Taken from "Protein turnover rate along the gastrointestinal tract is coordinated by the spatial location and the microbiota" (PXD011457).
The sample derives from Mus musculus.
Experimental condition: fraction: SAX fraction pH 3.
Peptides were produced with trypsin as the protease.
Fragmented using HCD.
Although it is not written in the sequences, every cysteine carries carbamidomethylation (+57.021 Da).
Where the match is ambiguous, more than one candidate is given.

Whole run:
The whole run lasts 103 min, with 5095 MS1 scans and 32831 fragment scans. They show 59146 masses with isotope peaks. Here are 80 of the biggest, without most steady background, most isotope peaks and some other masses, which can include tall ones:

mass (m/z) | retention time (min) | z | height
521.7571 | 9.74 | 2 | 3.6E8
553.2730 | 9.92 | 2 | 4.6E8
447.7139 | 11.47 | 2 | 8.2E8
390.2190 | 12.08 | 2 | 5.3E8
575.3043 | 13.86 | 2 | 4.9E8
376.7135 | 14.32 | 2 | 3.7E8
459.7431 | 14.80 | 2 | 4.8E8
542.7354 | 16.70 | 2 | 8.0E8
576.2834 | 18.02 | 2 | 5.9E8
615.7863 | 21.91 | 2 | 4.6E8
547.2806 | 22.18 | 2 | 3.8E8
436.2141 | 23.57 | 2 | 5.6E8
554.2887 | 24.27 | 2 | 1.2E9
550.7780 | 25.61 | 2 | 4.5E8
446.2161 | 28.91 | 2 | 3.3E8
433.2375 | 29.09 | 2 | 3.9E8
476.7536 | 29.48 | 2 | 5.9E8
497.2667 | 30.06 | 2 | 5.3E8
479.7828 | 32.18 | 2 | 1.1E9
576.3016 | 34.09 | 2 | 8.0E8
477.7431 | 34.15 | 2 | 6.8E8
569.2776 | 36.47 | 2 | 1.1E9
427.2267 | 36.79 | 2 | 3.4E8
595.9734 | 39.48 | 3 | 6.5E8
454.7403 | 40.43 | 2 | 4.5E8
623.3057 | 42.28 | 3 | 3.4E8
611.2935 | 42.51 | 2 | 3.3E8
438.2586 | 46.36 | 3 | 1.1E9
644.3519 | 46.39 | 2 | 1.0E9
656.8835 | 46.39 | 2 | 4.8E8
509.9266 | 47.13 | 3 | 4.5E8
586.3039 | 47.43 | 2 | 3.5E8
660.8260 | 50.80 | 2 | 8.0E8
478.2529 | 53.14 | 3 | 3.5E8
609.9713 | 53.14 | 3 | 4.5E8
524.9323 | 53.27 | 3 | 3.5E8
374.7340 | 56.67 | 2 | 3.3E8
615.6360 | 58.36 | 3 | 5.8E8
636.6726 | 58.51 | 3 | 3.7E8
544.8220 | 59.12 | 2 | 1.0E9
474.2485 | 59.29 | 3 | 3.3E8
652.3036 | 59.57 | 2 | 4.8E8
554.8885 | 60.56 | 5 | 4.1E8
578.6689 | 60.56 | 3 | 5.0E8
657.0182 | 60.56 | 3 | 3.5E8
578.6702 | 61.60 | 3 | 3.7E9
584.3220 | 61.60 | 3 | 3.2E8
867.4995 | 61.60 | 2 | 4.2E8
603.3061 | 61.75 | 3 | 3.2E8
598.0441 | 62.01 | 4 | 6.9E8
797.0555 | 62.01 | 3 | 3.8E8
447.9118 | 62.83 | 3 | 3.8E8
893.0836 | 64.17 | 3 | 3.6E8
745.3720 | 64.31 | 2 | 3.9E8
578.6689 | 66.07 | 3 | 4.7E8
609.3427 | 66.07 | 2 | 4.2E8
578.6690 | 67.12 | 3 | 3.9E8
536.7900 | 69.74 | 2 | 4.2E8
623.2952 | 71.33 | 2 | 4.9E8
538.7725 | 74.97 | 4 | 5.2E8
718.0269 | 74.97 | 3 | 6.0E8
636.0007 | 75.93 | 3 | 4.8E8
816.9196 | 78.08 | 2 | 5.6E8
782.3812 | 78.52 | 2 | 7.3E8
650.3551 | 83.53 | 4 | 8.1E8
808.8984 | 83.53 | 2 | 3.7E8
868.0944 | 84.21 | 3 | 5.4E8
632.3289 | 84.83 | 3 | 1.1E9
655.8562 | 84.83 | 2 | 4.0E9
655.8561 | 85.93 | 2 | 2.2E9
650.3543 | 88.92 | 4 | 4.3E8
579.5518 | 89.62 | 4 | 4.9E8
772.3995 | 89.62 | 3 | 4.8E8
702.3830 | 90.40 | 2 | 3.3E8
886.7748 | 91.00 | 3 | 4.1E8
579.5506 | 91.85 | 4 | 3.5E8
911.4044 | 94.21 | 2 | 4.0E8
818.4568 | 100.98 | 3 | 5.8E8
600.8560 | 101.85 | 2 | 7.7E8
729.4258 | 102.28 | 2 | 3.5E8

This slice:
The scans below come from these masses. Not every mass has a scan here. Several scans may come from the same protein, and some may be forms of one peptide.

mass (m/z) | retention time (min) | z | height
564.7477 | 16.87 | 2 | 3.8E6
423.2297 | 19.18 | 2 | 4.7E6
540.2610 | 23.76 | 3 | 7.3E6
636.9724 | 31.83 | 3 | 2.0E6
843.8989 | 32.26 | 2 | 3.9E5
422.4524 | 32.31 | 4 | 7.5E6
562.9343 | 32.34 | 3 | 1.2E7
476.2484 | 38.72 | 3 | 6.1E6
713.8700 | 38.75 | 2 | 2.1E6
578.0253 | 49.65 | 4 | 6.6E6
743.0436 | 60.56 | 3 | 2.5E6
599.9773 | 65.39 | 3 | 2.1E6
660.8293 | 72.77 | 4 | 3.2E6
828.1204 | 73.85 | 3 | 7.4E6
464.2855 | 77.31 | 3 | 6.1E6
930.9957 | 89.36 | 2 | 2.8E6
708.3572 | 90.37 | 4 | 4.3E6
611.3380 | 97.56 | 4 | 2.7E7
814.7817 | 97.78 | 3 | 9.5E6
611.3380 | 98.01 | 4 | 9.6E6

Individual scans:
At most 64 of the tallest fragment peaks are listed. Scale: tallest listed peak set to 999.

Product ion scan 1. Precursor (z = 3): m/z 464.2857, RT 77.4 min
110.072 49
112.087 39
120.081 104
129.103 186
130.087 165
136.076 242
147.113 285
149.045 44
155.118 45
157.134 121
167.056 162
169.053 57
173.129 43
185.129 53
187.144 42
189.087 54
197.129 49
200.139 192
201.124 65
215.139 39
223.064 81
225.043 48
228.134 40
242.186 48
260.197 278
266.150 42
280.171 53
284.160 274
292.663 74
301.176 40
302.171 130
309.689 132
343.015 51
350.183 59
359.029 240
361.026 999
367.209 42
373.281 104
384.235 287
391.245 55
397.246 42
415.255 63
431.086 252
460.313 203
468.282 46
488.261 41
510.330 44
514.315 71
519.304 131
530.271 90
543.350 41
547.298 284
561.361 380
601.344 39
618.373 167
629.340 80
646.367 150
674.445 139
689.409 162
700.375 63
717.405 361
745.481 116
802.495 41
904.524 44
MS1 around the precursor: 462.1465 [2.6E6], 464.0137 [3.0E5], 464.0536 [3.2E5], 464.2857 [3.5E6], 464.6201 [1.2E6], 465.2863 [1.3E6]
Top candidate: NIRYVALTSLLK
Assignment confidence: firm
Lower-ranked matches: n/a
Source protein: AP-1 complex subunit gamma-1 (Ap1g1, P22892)
Annotation: imm R-NH3 at 112.09; y1-H2O+ at 129.10; y1-NH3+ at 130.09; imm Y at 136.08; y1+ at 147.11; internal-AL-CO at 157.13; internal-SL-CO at 173.13; internal-AL at 185.13; y3++ at 187.14; internal-TS at 189.09; internal-LT-H2O at 197.13; a2+ at 200.14; internal-SL at 201.12; internal-LT at 215.14; b2+ at 228.13; y2-H2O+ at 242.19; y2+ at 260.20; internal-LTS-H2O at 284.16; internal-LTS at 302.17; b3-NH3+ at 367.21; y3+ at 373.28; b3+ at 384.24; internal-LTSL at 415.26; y4+ at 460.31; a4+ at 519.30; b4-NH3+ at 530.27; y5-H2O+ at 543.35; b4+ at 547.30; y5+ at 561.36; a5+ at 618.37; b5-NH3+ at 629.34; b5+ at 646.37; y6+ at 674.45; a6+ at 689.41; b6-NH3+ at 700.38; b6+ at 717.41; y7+ at 745.48

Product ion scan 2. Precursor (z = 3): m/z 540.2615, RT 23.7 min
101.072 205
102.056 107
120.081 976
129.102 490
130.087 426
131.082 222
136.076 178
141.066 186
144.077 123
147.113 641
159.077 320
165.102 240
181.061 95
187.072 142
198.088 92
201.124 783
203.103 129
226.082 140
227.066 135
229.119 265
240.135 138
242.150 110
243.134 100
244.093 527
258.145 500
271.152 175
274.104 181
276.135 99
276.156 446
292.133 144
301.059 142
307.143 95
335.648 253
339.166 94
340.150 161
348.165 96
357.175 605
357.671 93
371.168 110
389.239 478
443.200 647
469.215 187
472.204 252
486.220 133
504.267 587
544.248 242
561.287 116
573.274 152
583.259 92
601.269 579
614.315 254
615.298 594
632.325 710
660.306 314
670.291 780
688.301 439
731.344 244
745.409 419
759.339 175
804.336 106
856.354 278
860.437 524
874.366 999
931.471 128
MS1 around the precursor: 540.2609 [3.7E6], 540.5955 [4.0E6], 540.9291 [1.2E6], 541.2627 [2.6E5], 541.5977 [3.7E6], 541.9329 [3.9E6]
Top candidate: GGRGDTGSADIQDLEK
Assignment confidence: firm
Lower-ranked matches: n/a
Source protein: Signal recognition particle receptor subunit beta (Srprb, P47758)
Annotation: imm Q at 101.07; imm E at 102.06; y1-H2O+ at 129.10; y1-NH3+ at 130.09; internal-TG-CO at 131.08; internal-TG-H2O at 141.07; y1+ at 147.11; internal-TG at 159.08; internal-AD at 187.07; internal-DI-CO at 201.12; internal-DI at 229.12; internal-IQ at 242.15; internal-LE at 243.13; internal-QD at 244.09; y2-H2O+ at 258.15; b3+ at 271.15; internal-GDT at 274.10; y2+ at 276.16; b7-H2O++ at 292.13; b8-H2O++ at 335.65; internal-DIQ at 357.18; b9-H2O++ at 371.17; y3+ at 389.24; b5+ at 443.20; internal-DIQD at 472.20; internal-QDLE at 486.22; y4+ at 504.27; b6+ at 544.25; a7+ at 573.27; b7-H2O+ at 583.26; b7+ at 601.27; y5-H2O+ at 614.32; y5-NH3+ at 615.30; y5+ at 632.33; a8+ at 660.31; b8-H2O+ at 670.29; b8+ at 688.30; a9+ at 731.34; y6+ at 745.41; b9+ at 759.34; b10-H2O+ at 856.35; y7+ at 860.44; b10+ at 874.37; y8+ at 931.47

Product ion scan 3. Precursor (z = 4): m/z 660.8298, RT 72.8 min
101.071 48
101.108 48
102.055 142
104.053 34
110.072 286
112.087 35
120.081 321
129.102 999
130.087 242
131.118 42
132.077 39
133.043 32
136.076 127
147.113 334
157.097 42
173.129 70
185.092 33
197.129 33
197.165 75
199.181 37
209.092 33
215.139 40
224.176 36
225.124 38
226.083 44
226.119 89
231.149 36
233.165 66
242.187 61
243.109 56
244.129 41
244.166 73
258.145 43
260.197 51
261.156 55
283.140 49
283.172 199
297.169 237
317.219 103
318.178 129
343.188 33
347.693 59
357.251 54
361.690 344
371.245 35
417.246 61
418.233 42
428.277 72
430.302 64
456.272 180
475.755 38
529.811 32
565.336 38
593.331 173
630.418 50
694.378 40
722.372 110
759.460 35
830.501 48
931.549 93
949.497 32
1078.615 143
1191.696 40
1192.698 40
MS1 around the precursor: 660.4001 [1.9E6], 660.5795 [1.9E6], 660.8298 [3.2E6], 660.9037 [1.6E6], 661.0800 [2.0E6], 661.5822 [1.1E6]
Top candidate: RWLHEINQNCDDVCRILVGNK at M+1
Assignment confidence: firm
Lower-ranked matches: n/a
Source protein: Ras-related protein Rab-35 (Rab35, Q6PHN9)
Annotation: imm Q at 101.07; imm K at 101.11; imm E at 102.06; imm H at 110.07; imm R-NH3 at 112.09; y1-H2O+ at 129.10; y1-NH3+ at 130.09; imm C(cam) at 133.04; y1+ at 147.11; y2-NH3+ at 244.13; y2+ at 261.16; b4++ at 297.17; y3+ at 318.18; b2+ at 343.19; b5++ at 361.69; y4+ at 417.25; b6++ at 418.23; a3+ at 428.28; b3+ at 456.27; y9++ at 529.81; a4+ at 565.34; b4+ at 593.33; a5+ at 694.38; b5+ at 722.37; b7+ at 949.50

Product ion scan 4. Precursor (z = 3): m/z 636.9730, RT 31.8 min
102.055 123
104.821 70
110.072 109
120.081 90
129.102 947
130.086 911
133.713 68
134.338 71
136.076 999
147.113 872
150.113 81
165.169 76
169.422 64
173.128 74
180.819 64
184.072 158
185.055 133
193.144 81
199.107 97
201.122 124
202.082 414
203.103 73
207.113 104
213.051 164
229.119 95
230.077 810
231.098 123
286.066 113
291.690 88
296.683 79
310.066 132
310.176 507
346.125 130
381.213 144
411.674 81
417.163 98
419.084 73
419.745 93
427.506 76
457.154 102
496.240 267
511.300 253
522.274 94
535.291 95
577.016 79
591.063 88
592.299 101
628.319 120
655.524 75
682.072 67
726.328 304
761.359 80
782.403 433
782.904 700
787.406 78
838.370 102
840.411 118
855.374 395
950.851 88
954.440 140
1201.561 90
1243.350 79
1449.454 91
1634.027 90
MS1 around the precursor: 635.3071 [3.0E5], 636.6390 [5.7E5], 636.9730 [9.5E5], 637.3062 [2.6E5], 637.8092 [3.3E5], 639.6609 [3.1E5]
Top candidate: NDDPERKVVETEDAYK at M+1
Assignment confidence: firm
Lower-ranked matches: n/a
Source protein: Ras-related protein Rab-35 (Rab35, Q6PHN9)
Annotation: imm E at 102.06; y1-H2O+ at 129.10; y1-NH3+ at 130.09; imm Y at 136.08; y1+ at 147.11; internal-VE-CO at 201.12; a2+ at 202.08; internal-ET-CO at 203.10; b2-NH3+ at 213.05; internal-VE at 229.12; b2+ at 230.08; internal-ET at 231.10; y2+ at 310.18; internal-TED at 346.13; y3+ at 381.21; internal-TEDA at 417.16; internal-DDPE at 457.15; y4+ at 496.24; internal-PERK at 511.30; y6+ at 726.33; y13++ at 782.40; y13++ isotope at 782.90; b7-NH3+ at 838.37; y7+ at 855.37; y8+ at 954.44

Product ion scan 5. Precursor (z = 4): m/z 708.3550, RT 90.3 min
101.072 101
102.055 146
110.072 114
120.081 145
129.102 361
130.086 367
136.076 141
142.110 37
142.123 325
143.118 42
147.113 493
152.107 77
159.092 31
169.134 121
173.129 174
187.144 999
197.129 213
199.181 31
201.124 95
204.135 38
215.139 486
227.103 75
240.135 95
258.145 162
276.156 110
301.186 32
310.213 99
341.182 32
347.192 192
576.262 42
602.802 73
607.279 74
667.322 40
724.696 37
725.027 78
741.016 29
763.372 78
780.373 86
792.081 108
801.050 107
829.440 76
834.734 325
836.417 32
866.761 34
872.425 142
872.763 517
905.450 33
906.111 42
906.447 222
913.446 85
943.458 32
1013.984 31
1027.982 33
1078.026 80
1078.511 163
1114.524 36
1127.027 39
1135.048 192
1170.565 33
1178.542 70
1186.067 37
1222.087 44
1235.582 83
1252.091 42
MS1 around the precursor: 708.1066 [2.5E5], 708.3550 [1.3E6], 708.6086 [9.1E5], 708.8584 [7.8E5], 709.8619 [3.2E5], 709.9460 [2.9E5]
Top candidate: ITITN(deam)DQNRLTPEEIERMVNDAEK
Assignment confidence: tentative
Lower-ranked matches: ITITNDQN(deam)RLTPEEIERMVNDAEK (speculative); ITITNDQNRLTPEEIERMVNDAEK at M+1 (speculative)
Source protein: Endoplasmic reticulum chaperone BiP (Hspa5, P20029), if the peptide is right
Annotation for the first candidate: imm Q at 101.07; imm E at 102.06; y1-H2O+ at 129.10; y1-NH3+ at 130.09; y1+ at 147.11; a2+ at 187.14; b2-H2O+ at 197.13; b2+ at 215.14; internal-PE at 227.10; y2-H2O+ at 258.15; y2+ at 276.16; b3-H2O+ at 310.21; y3+ at 347.19; y5+ at 576.26; y10++ at 602.80; y11++ at 667.32; y18+++ at 724.70; y18+++ isotope at 725.03; y13++ at 780.37; y22+++ at 872.76; y23+++ at 906.45; y18-NH3++ at 1078.03; y19-H2O++ at 1135.05; y21++ at 1252.09

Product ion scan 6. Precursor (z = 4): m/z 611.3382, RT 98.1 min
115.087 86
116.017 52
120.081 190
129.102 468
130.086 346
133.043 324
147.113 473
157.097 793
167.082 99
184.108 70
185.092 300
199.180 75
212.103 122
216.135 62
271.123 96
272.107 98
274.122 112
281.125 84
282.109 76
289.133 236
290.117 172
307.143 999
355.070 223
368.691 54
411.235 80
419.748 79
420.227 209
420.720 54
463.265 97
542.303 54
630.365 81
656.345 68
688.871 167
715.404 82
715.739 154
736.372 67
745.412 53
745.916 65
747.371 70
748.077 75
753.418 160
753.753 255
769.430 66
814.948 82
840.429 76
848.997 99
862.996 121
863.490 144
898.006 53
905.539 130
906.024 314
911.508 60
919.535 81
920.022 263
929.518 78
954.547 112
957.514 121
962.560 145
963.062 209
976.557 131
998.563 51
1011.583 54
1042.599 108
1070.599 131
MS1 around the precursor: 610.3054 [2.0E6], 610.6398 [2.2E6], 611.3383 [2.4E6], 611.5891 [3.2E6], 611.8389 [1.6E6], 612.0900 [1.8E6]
Top candidate: SPNGTIRNILGGTVFREPIICK
Assignment confidence: good
Lower-ranked matches: n/a
Source protein: Isocitrate dehydrogenase [NADP], mitochondrial (Idh2, P54071)
Annotation: imm F at 120.08; y1-H2O+ at 129.10; y1-NH3+ at 130.09; imm C(cam) at 133.04; y1+ at 147.11; a2+ at 157.10; b2-H2O+ at 167.08; internal-PN-CO at 184.11; b2+ at 185.09; internal-PN at 212.10; internal-IC at 274.12; b3-H2O+ at 281.13; b3-NH3+ at 282.11; y2-H2O+ at 289.13; y2-NH3+ at 290.12; y2+ at 307.14; y3+ at 420.23; b8++ at 420.72; y5+ at 630.37; y12++ at 688.87; y19+++ at 715.40; y19+++ isotope at 715.74; y13++ at 745.41; y13++ isotope at 745.92; y20+++ at 753.42; y20+++ isotope at 753.75; b8+ at 840.43

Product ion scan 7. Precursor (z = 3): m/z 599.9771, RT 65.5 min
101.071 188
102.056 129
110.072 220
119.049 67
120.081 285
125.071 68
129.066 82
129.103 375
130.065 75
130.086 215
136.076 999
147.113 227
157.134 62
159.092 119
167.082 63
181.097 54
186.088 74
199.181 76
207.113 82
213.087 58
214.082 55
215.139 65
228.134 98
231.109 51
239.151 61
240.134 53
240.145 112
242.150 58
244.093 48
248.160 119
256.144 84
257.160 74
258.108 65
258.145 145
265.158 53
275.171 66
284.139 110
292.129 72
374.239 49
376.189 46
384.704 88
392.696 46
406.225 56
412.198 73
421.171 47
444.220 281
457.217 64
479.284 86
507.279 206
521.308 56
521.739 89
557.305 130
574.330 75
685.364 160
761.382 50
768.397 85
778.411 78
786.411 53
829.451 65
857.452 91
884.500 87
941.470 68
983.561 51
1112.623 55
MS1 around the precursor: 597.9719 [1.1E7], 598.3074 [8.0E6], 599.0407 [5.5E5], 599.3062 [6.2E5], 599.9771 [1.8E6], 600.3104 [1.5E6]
Top candidate: ARTDLQTAYQEFVQK
Assignment confidence: firm
Lower-ranked matches: n/a
Source protein: a variant or close relative of Microtubule-associated tumor suppressor 1 homolog (Mtus1, Q5HZI1)
Annotation: imm Q at 101.07; imm E at 102.06; imm F at 120.08; y1-H2O+ at 129.10; y1-NH3+ at 130.09; imm Y at 136.08; y1+ at 147.11; internal-VQ at 228.13; internal-LQ at 242.15; y2-H2O+ at 257.16; internal-QE at 258.11; y2-NH3+ at 258.15; y2+ at 275.17; internal-YQ at 292.13; y3+ at 374.24; internal-EFV at 376.19; b7-H2O++ at 384.70; internal-YQE at 421.17; b4+ at 444.22; y4+ at 521.31; b5+ at 557.31; b6+ at 685.36; y6-NH3+ at 761.38; b7-H2O+ at 768.40; y6+ at 778.41; b7+ at 786.41; a8+ at 829.45; b8+ at 857.45; y7+ at 941.47

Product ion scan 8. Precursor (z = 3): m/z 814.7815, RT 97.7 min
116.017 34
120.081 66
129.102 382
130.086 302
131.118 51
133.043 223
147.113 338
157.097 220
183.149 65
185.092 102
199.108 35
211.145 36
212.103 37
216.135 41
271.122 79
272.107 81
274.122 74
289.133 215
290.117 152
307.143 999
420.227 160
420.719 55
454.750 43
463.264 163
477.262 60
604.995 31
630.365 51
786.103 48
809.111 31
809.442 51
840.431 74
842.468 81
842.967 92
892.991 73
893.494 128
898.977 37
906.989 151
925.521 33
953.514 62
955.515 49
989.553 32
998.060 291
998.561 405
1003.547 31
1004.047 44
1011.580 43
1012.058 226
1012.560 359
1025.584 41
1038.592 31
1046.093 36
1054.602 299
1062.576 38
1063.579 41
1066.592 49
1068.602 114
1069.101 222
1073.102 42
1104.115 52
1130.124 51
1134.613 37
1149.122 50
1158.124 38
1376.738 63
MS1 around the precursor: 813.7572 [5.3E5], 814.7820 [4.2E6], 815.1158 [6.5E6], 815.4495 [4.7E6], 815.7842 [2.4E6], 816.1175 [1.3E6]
Same neutral mass as scan 6, at another charge and at about the same time. Shared peaks include scan 6's b2+, b8+, b8++, y1+, y2+, y3+ and y5+.
Top candidate: SPNGTIRNILGGTVFREPIICK
Assignment confidence: firm
Lower-ranked matches: n/a
Source protein: Isocitrate dehydrogenase [NADP], mitochondrial (Idh2, P54071)
Annotation: imm F at 120.08; y1-H2O+ at 129.10; y1-NH3+ at 130.09; imm C(cam) at 133.04; y1+ at 147.11; a2+ at 157.10; internal-PI-CO at 183.15; b2+ at 185.09; internal-PI at 211.15; internal-PN at 212.10; internal-IC at 274.12; y2-H2O+ at 289.13; y2-NH3+ at 290.12; y2+ at 307.14; y3+ at 420.23; b8++ at 420.72; b9++ at 477.26; y5+ at 630.37; prec-NH3+++ at 809.11; prec-NH3+++ isotope at 809.44; b8+ at 840.43; b16++ at 842.47; b16++ isotope at 842.97; b17++ at 906.99; a9+ at 925.52; b9+ at 953.51; b18++ at 955.52; b19-NH3++ at 1003.55; b19-NH3++ isotope at 1004.05; b19++ at 1012.06; b19++ isotope at 1012.56; y8+ at 1062.58; y8+ isotope at 1063.58; b10+ at 1066.59; b20++ at 1068.60; b20++ isotope at 1069.10; y12+ at 1376.74

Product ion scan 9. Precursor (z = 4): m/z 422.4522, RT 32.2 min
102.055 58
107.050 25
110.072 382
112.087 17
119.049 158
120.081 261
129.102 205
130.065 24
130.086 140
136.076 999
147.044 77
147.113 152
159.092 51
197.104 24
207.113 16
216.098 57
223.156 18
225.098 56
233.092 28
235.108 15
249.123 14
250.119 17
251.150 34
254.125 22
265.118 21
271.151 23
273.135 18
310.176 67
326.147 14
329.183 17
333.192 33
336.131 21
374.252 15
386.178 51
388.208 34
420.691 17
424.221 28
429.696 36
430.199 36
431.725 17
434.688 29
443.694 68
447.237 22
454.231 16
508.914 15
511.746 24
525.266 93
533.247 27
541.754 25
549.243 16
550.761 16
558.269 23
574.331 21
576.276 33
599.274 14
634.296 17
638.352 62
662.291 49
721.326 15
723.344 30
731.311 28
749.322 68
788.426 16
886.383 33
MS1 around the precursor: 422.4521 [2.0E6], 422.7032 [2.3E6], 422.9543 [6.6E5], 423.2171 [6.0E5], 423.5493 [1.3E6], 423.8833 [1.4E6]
Top candidate: YNRDFESHITNYK
Assignment confidence: firm
Lower-ranked matches: n/a
Source protein: Eukaryotic translation initiation factor 3 subunit C (Eif3c, Q8R1B4)
Annotation: imm E at 102.06; imm H at 110.07; imm R-NH3 at 112.09; imm F at 120.08; y1-H2O+ at 129.10; y1-NH3+ at 130.09; imm Y at 136.08; y1+ at 147.11; internal-SH-CO at 197.10; internal-TN at 216.10; internal-HI-CO at 223.16; internal-SH at 225.10; a2+ at 250.12; internal-HI at 251.15; internal-NR at 271.15; y2+ at 310.18; internal-ITN at 329.18; internal-NRD at 386.18; y6++ at 388.21; y3+ at 424.22; y7++ at 431.73; y4+ at 525.27; internal-NRDF at 533.25; b4+ at 549.24; y5+ at 638.35

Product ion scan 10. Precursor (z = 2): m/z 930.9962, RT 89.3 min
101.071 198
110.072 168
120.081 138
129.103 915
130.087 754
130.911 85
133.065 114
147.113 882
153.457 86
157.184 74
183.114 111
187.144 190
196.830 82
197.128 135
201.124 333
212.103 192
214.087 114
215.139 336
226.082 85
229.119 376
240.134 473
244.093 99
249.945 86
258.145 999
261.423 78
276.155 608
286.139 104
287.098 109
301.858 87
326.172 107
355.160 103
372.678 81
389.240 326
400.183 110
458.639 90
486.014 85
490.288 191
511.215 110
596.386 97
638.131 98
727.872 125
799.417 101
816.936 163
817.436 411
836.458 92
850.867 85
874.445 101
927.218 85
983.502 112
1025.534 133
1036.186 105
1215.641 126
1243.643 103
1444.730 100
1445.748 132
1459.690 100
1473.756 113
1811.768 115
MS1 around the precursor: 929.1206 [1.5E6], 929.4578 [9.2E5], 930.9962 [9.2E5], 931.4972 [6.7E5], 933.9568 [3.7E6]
Top candidate: LDGNQDLIRFAQTLEK
Assignment confidence: firm
Lower-ranked matches: n/a
Source protein: Isocitrate dehydrogenase [NADP], mitochondrial (Idh2, P54071)
Annotation: imm Q at 101.07; imm F at 120.08; y1-H2O+ at 129.10; y1-NH3+ at 130.09; y1+ at 147.11; internal-TL-CO at 187.14; internal-TL-H2O at 197.13; a2+ at 201.12; internal-TL at 215.14; b2+ at 229.12; internal-QD at 244.09; a3+ at 258.15; y2+ at 276.16; b3+ at 286.14; internal-DGN at 287.10; y3+ at 389.24; b4+ at 400.18; y4+ at 490.29; b5-NH3+ at 511.22; b13-H2O++ at 727.87; y14++ at 816.94; y7+ at 836.46; y15++ at 874.45; b9+ at 1025.53; a11+ at 1215.64; b11+ at 1243.64

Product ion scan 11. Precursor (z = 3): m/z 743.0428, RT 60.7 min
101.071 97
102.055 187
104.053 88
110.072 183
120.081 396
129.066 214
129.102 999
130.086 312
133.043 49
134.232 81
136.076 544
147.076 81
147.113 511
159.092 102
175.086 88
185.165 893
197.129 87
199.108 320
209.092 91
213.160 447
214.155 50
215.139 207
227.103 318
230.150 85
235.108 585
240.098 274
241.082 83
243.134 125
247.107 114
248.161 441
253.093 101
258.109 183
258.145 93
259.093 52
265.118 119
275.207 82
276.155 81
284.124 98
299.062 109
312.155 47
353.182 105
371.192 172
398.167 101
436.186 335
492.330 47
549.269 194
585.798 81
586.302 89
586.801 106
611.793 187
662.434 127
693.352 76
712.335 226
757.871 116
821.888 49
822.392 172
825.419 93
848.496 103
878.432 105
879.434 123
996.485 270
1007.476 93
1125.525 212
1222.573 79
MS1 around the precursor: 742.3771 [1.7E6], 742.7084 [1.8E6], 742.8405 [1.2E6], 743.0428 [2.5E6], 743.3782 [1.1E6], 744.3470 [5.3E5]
Top candidate: VLEQIEEVDGRVYCSSITK at M+2
Assignment confidence: fair
Lower-ranked matches: VLEQ(deam)IEEVDGRVYCSSITK at M+1 (speculative)
Source protein: DNA (cytosine-5)-methyltransferase 1 (Dnmt1, P13864)
Annotation for the first candidate: imm Q at 101.07; imm E at 102.06; y1-H2O+ at 129.10; y1-NH3+ at 130.09; imm C(cam) at 133.04; imm Y at 136.08; y1+ at 147.11; a2+ at 185.17; b2+ at 213.16; y2-H2O+ at 230.15; y2+ at 248.16; internal-LEQ-H2O at 353.18; internal-LEQ at 371.19; y10++ at 585.80; y10++ isotope at 586.30; y10++ 2nd isotope at 586.80; y14++ at 821.89; y14++ isotope at 822.39; y15++ at 878.43

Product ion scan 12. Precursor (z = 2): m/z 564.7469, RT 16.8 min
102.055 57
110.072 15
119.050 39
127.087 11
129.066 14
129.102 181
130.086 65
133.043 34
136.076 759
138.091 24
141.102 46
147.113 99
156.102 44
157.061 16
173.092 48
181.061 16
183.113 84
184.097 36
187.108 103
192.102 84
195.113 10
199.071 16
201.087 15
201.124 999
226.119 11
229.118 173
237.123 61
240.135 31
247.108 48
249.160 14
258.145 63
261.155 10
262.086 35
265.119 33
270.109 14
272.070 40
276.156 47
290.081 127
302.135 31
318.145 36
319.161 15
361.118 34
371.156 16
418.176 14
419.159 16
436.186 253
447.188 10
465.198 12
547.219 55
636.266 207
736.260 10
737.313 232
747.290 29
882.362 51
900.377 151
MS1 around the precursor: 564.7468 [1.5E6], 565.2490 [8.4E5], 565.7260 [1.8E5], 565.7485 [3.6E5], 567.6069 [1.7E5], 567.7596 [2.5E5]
Top candidate: DLYTAECEK
Assignment confidence: firm
Lower-ranked matches: n/a
Source protein: Microtubule-associated tumor suppressor 1 homolog (Mtus1, Q5HZI1)
Annotation: imm E at 102.06; y1-H2O+ at 129.10; y1-NH3+ at 130.09; imm C(cam) at 133.04; imm Y at 136.08; y1+ at 147.11; internal-TA at 173.09; internal-AE at 201.09; a2+ at 201.12; b2+ at 229.12; internal-YT-CO at 237.12; internal-YT-H2O at 247.11; y2-H2O+ at 258.15; internal-EC-CO at 262.09; internal-YT at 265.12; internal-EC-H2O at 272.07; y2+ at 276.16; internal-EC at 290.08; internal-TAE at 302.14; internal-AEC at 361.12; y3-H2O+ at 418.18; y3-NH3+ at 419.16; y3+ at 436.19; internal-YTAE at 465.20; y4-H2O+ at 547.22; y5+ at 636.27; y6+ at 737.31; y7-H2O+ at 882.36; y7+ at 900.38

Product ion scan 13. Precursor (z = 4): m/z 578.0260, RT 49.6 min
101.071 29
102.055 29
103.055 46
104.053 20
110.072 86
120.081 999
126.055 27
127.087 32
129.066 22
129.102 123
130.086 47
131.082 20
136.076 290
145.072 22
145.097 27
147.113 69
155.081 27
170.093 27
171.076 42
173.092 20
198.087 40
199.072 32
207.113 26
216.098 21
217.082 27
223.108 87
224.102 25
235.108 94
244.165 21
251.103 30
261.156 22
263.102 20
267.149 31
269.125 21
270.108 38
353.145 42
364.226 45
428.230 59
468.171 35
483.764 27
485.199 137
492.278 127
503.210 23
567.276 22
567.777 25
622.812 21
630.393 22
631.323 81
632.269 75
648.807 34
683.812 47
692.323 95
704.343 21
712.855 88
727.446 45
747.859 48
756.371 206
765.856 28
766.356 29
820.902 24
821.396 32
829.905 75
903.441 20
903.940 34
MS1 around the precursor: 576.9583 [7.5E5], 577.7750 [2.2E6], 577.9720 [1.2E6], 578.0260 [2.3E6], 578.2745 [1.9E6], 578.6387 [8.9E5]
Top candidate: QSATDFFSYYDSHRRSVNK at M+1
Assignment confidence: firm
Lower-ranked matches: n/a
Source protein: MKIAA0225 protein (Nup205, Q6ZQG1)
Annotation: a1+ at 101.07; imm H at 110.07; imm F at 120.08; y1-H2O+ at 129.10; y1-NH3+ at 130.09; y2++ at 131.08; imm Y at 136.08; internal-AT-CO at 145.10; y1+ at 147.11; internal-AT-H2O at 155.08; internal-AT at 173.09; b2-H2O+ at 198.09; b2-NH3+ at 199.07; internal-FS-CO at 207.11; b2+ at 216.10; internal-TD at 217.08; internal-SY-CO at 223.11; internal-FS at 235.11; internal-SY at 251.10; y2+ at 261.16; internal-DF at 263.10; b3-H2O+ at 269.13; b3-NH3+ at 270.11; y8-NH3++ at 483.76; b5-H2O+ at 485.20; y8++ at 492.28; b5+ at 503.21; y10-NH3++ at 622.81; y10++ at 631.32; b6-H2O+ at 632.27; y11-NH3++ at 704.34; y11++ at 712.86; y12-NH3++ at 747.86; y12++ at 756.37; y13-H2O++ at 820.90; y13-NH3++ at 821.40; y13++ at 829.91; y14++ at 903.44; y14++ isotope at 903.94

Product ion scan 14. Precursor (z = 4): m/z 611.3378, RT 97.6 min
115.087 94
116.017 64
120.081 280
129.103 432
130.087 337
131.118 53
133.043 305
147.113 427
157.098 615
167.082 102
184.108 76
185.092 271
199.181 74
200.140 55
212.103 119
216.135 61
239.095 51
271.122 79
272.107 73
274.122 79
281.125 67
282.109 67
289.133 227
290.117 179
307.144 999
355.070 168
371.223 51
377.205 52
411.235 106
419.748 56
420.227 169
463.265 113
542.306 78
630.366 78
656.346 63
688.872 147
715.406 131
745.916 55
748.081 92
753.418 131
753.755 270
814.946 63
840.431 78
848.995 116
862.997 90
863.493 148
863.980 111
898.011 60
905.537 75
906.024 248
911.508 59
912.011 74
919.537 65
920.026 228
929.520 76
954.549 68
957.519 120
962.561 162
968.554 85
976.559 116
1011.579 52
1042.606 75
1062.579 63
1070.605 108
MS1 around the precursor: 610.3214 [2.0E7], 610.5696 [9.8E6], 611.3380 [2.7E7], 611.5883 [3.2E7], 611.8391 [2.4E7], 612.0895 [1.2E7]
The same neutral mass as scan 8, in a different charge state and at about the same time. The peaks in common include that scan's b2+, b8+, y1+, y2+, y3+, y5+ and y8+.
Top candidate: SPNGTIRNILGGTVFREPIICK
Assignment confidence: good
Lower-ranked matches: n/a
Source protein: Isocitrate dehydrogenase [NADP], mitochondrial (Idh2, P54071)
Annotation: imm F at 120.08; y1-H2O+ at 129.10; y1-NH3+ at 130.09; imm C(cam) at 133.04; y1+ at 147.11; a2+ at 157.10; b2-H2O+ at 167.08; internal-PN-CO at 184.11; b2+ at 185.09; internal-PN at 212.10; internal-IC at 274.12; b3-H2O+ at 281.13; b3-NH3+ at 282.11; y2-H2O+ at 289.13; y2-NH3+ at 290.12; y2+ at 307.14; y3+ at 420.23; y5+ at 630.37; y12++ at 688.87; y19+++ at 715.41; y20+++ at 753.42; y20+++ isotope at 753.76; b8+ at 840.43; y8+ at 1062.58

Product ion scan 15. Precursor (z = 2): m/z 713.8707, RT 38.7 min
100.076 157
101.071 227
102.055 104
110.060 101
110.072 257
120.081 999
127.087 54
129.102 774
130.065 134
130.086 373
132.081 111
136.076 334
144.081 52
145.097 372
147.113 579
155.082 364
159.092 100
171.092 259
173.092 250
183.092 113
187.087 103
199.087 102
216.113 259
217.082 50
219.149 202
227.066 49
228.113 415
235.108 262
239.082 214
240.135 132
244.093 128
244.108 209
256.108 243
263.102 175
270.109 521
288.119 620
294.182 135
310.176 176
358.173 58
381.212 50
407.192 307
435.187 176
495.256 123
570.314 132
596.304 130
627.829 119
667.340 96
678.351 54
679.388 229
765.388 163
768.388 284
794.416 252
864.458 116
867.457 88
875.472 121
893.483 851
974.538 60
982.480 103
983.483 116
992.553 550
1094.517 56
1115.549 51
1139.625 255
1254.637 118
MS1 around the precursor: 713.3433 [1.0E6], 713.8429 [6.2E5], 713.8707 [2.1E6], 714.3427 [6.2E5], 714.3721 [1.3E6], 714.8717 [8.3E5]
Top candidate: ATDFVVDRAGTFK
Assignment confidence: firm
Lower-ranked matches: n/a
Source protein: Isocitrate dehydrogenase [NADP], mitochondrial (Idh2, P54071)
Annotation: imm F at 120.08; y1-H2O+ at 129.10; y1-NH3+ at 130.09; a2+ at 145.10; y1+ at 147.11; b2-H2O+ at 155.08; b2+ at 173.09; internal-TD at 217.08; internal-DF-CO at 235.11; internal-DF at 263.10; b3-H2O+ at 270.11; b3+ at 288.12; y2+ at 294.18; a4+ at 407.19; b4+ at 435.19; y10++ at 570.31; y11++ at 627.83; y12++ at 678.35; y6+ at 679.39; y7+ at 794.42; y8-H2O+ at 875.47; y8+ at 893.48; y9-H2O+ at 974.54; y9+ at 992.55; b11-H2O+ at 1115.55; y10+ at 1139.63; y11+ at 1254.64

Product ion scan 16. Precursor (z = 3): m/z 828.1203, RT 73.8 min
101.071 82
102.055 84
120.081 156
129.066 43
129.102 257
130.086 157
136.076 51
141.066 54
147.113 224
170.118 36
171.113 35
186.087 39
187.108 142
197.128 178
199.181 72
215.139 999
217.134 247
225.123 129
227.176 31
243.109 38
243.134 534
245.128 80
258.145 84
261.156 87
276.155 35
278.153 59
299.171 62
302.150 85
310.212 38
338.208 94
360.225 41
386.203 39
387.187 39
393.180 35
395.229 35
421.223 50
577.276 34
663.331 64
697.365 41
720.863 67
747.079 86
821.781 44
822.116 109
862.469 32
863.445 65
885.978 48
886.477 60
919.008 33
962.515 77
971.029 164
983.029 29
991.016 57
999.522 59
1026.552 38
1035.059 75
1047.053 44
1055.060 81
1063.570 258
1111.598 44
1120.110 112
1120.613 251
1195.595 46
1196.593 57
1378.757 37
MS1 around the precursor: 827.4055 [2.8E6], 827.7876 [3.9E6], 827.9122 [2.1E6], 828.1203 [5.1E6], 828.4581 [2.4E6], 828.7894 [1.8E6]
Top candidate: ELLGQGLLLRSLQERNQEQEK at M+1
Assignment confidence: good
Lower-ranked matches: n/a
Source protein: Eukaryotic translation initiation factor 3 subunit C (Eif3c, Q8R1B4)
Annotation: imm Q at 101.07; a1+ at 102.06; y1-H2O+ at 129.10; y1-NH3+ at 130.09; y1+ at 147.11; internal-LG at 171.11; internal-GQ at 186.09; internal-LL-CO at 199.18; a2+ at 215.14; b2-H2O+ at 225.12; internal-LL at 227.18; internal-NQ at 243.11; b2+ at 243.13; y2-H2O+ at 258.15; y2+ at 276.16; internal-LGQ at 299.17; b3-H2O+ at 338.21; y3-H2O+ at 386.20; y3-NH3+ at 387.19; b4-H2O+ at 395.23; y19+++ at 747.08; prec-H2O+++ at 821.78; prec-NH3+++ at 822.12; y14++ at 885.98; y14++ isotope at 886.48; y16-NH3++ at 962.52; y16++ at 971.03; y17-NH3++ at 1026.55; y17++ at 1035.06; y18-NH3++ at 1055.06; y18++ at 1063.57; y19-NH3++ at 1111.60; y19++ at 1120.11; y19++ isotope at 1120.61

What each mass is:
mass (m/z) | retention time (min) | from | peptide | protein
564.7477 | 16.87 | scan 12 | DLYTAECEK | Mtus1
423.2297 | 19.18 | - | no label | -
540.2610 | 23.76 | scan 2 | GGRGDTGSADIQDLEK | Srprb
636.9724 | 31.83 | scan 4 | NDDPERKVVETEDAYK at M+1 | Rab35
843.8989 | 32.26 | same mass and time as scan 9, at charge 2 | YNRDFESHITNYK | Eif3c
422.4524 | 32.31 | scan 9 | YNRDFESHITNYK | Eif3c
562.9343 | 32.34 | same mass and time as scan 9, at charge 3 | YNRDFESHITNYK | Eif3c
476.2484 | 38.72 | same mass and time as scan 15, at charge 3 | ATDFVVDRAGTFK | Idh2
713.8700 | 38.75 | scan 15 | ATDFVVDRAGTFK | Idh2
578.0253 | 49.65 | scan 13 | QSATDFFSYYDSHRRSVNK at M+1 | Nup205
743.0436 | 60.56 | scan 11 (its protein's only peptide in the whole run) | VLEQIEEVDGRVYCSSITK at M+2 (uncertain) | Dnmt1 (rests on one peptide)
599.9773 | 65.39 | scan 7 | ARTDLQTAYQEFVQK | a variant or close relative of Mtus1
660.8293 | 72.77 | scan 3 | RWLHEINQNCDDVCRILVGNK at M+1 | Rab35
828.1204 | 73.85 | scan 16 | ELLGQGLLLRSLQERNQEQEK at M+1 | Eif3c
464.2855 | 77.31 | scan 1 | NIRYVALTSLLK | Ap1g1
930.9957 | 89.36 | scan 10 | LDGNQDLIRFAQTLEK | Idh2
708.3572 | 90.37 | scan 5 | ITITN(deam)DQNRLTPEEIERMVNDAEK (only a guess) | Hspa5, if the peptide is right
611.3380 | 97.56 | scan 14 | SPNGTIRNILGGTVFREPIICK | Idh2
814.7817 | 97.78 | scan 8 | SPNGTIRNILGGTVFREPIICK | Idh2
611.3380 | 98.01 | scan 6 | SPNGTIRNILGGTVFREPIICK | Idh2

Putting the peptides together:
- Scans 3 and 4: 2 peptides of Ras-related protein Rab-35 (Rab35, Q6PHN9). These scans cover residues 101-137 of its 201 residues.
- Scans 6, 8, 10, 14 and 15: 3 peptides of Isocitrate dehydrogenase [NADP], mitochondrial (Idh2, P54071). These scans cover residues 134-155, 181-193 and 385-400 of its 452 residues.
- Scans 7 and 12: 2 peptides of Microtubule-associated tumor suppressor 1 homolog (Mtus1, Q5HZI1) or of its close relatives.
- Scans 9 and 16: 2 peptides of Eukaryotic translation initiation factor 3 subunit C (Eif3c, Q8R1B4). These scans cover residues 148-160 and 642-662 of its 911 residues.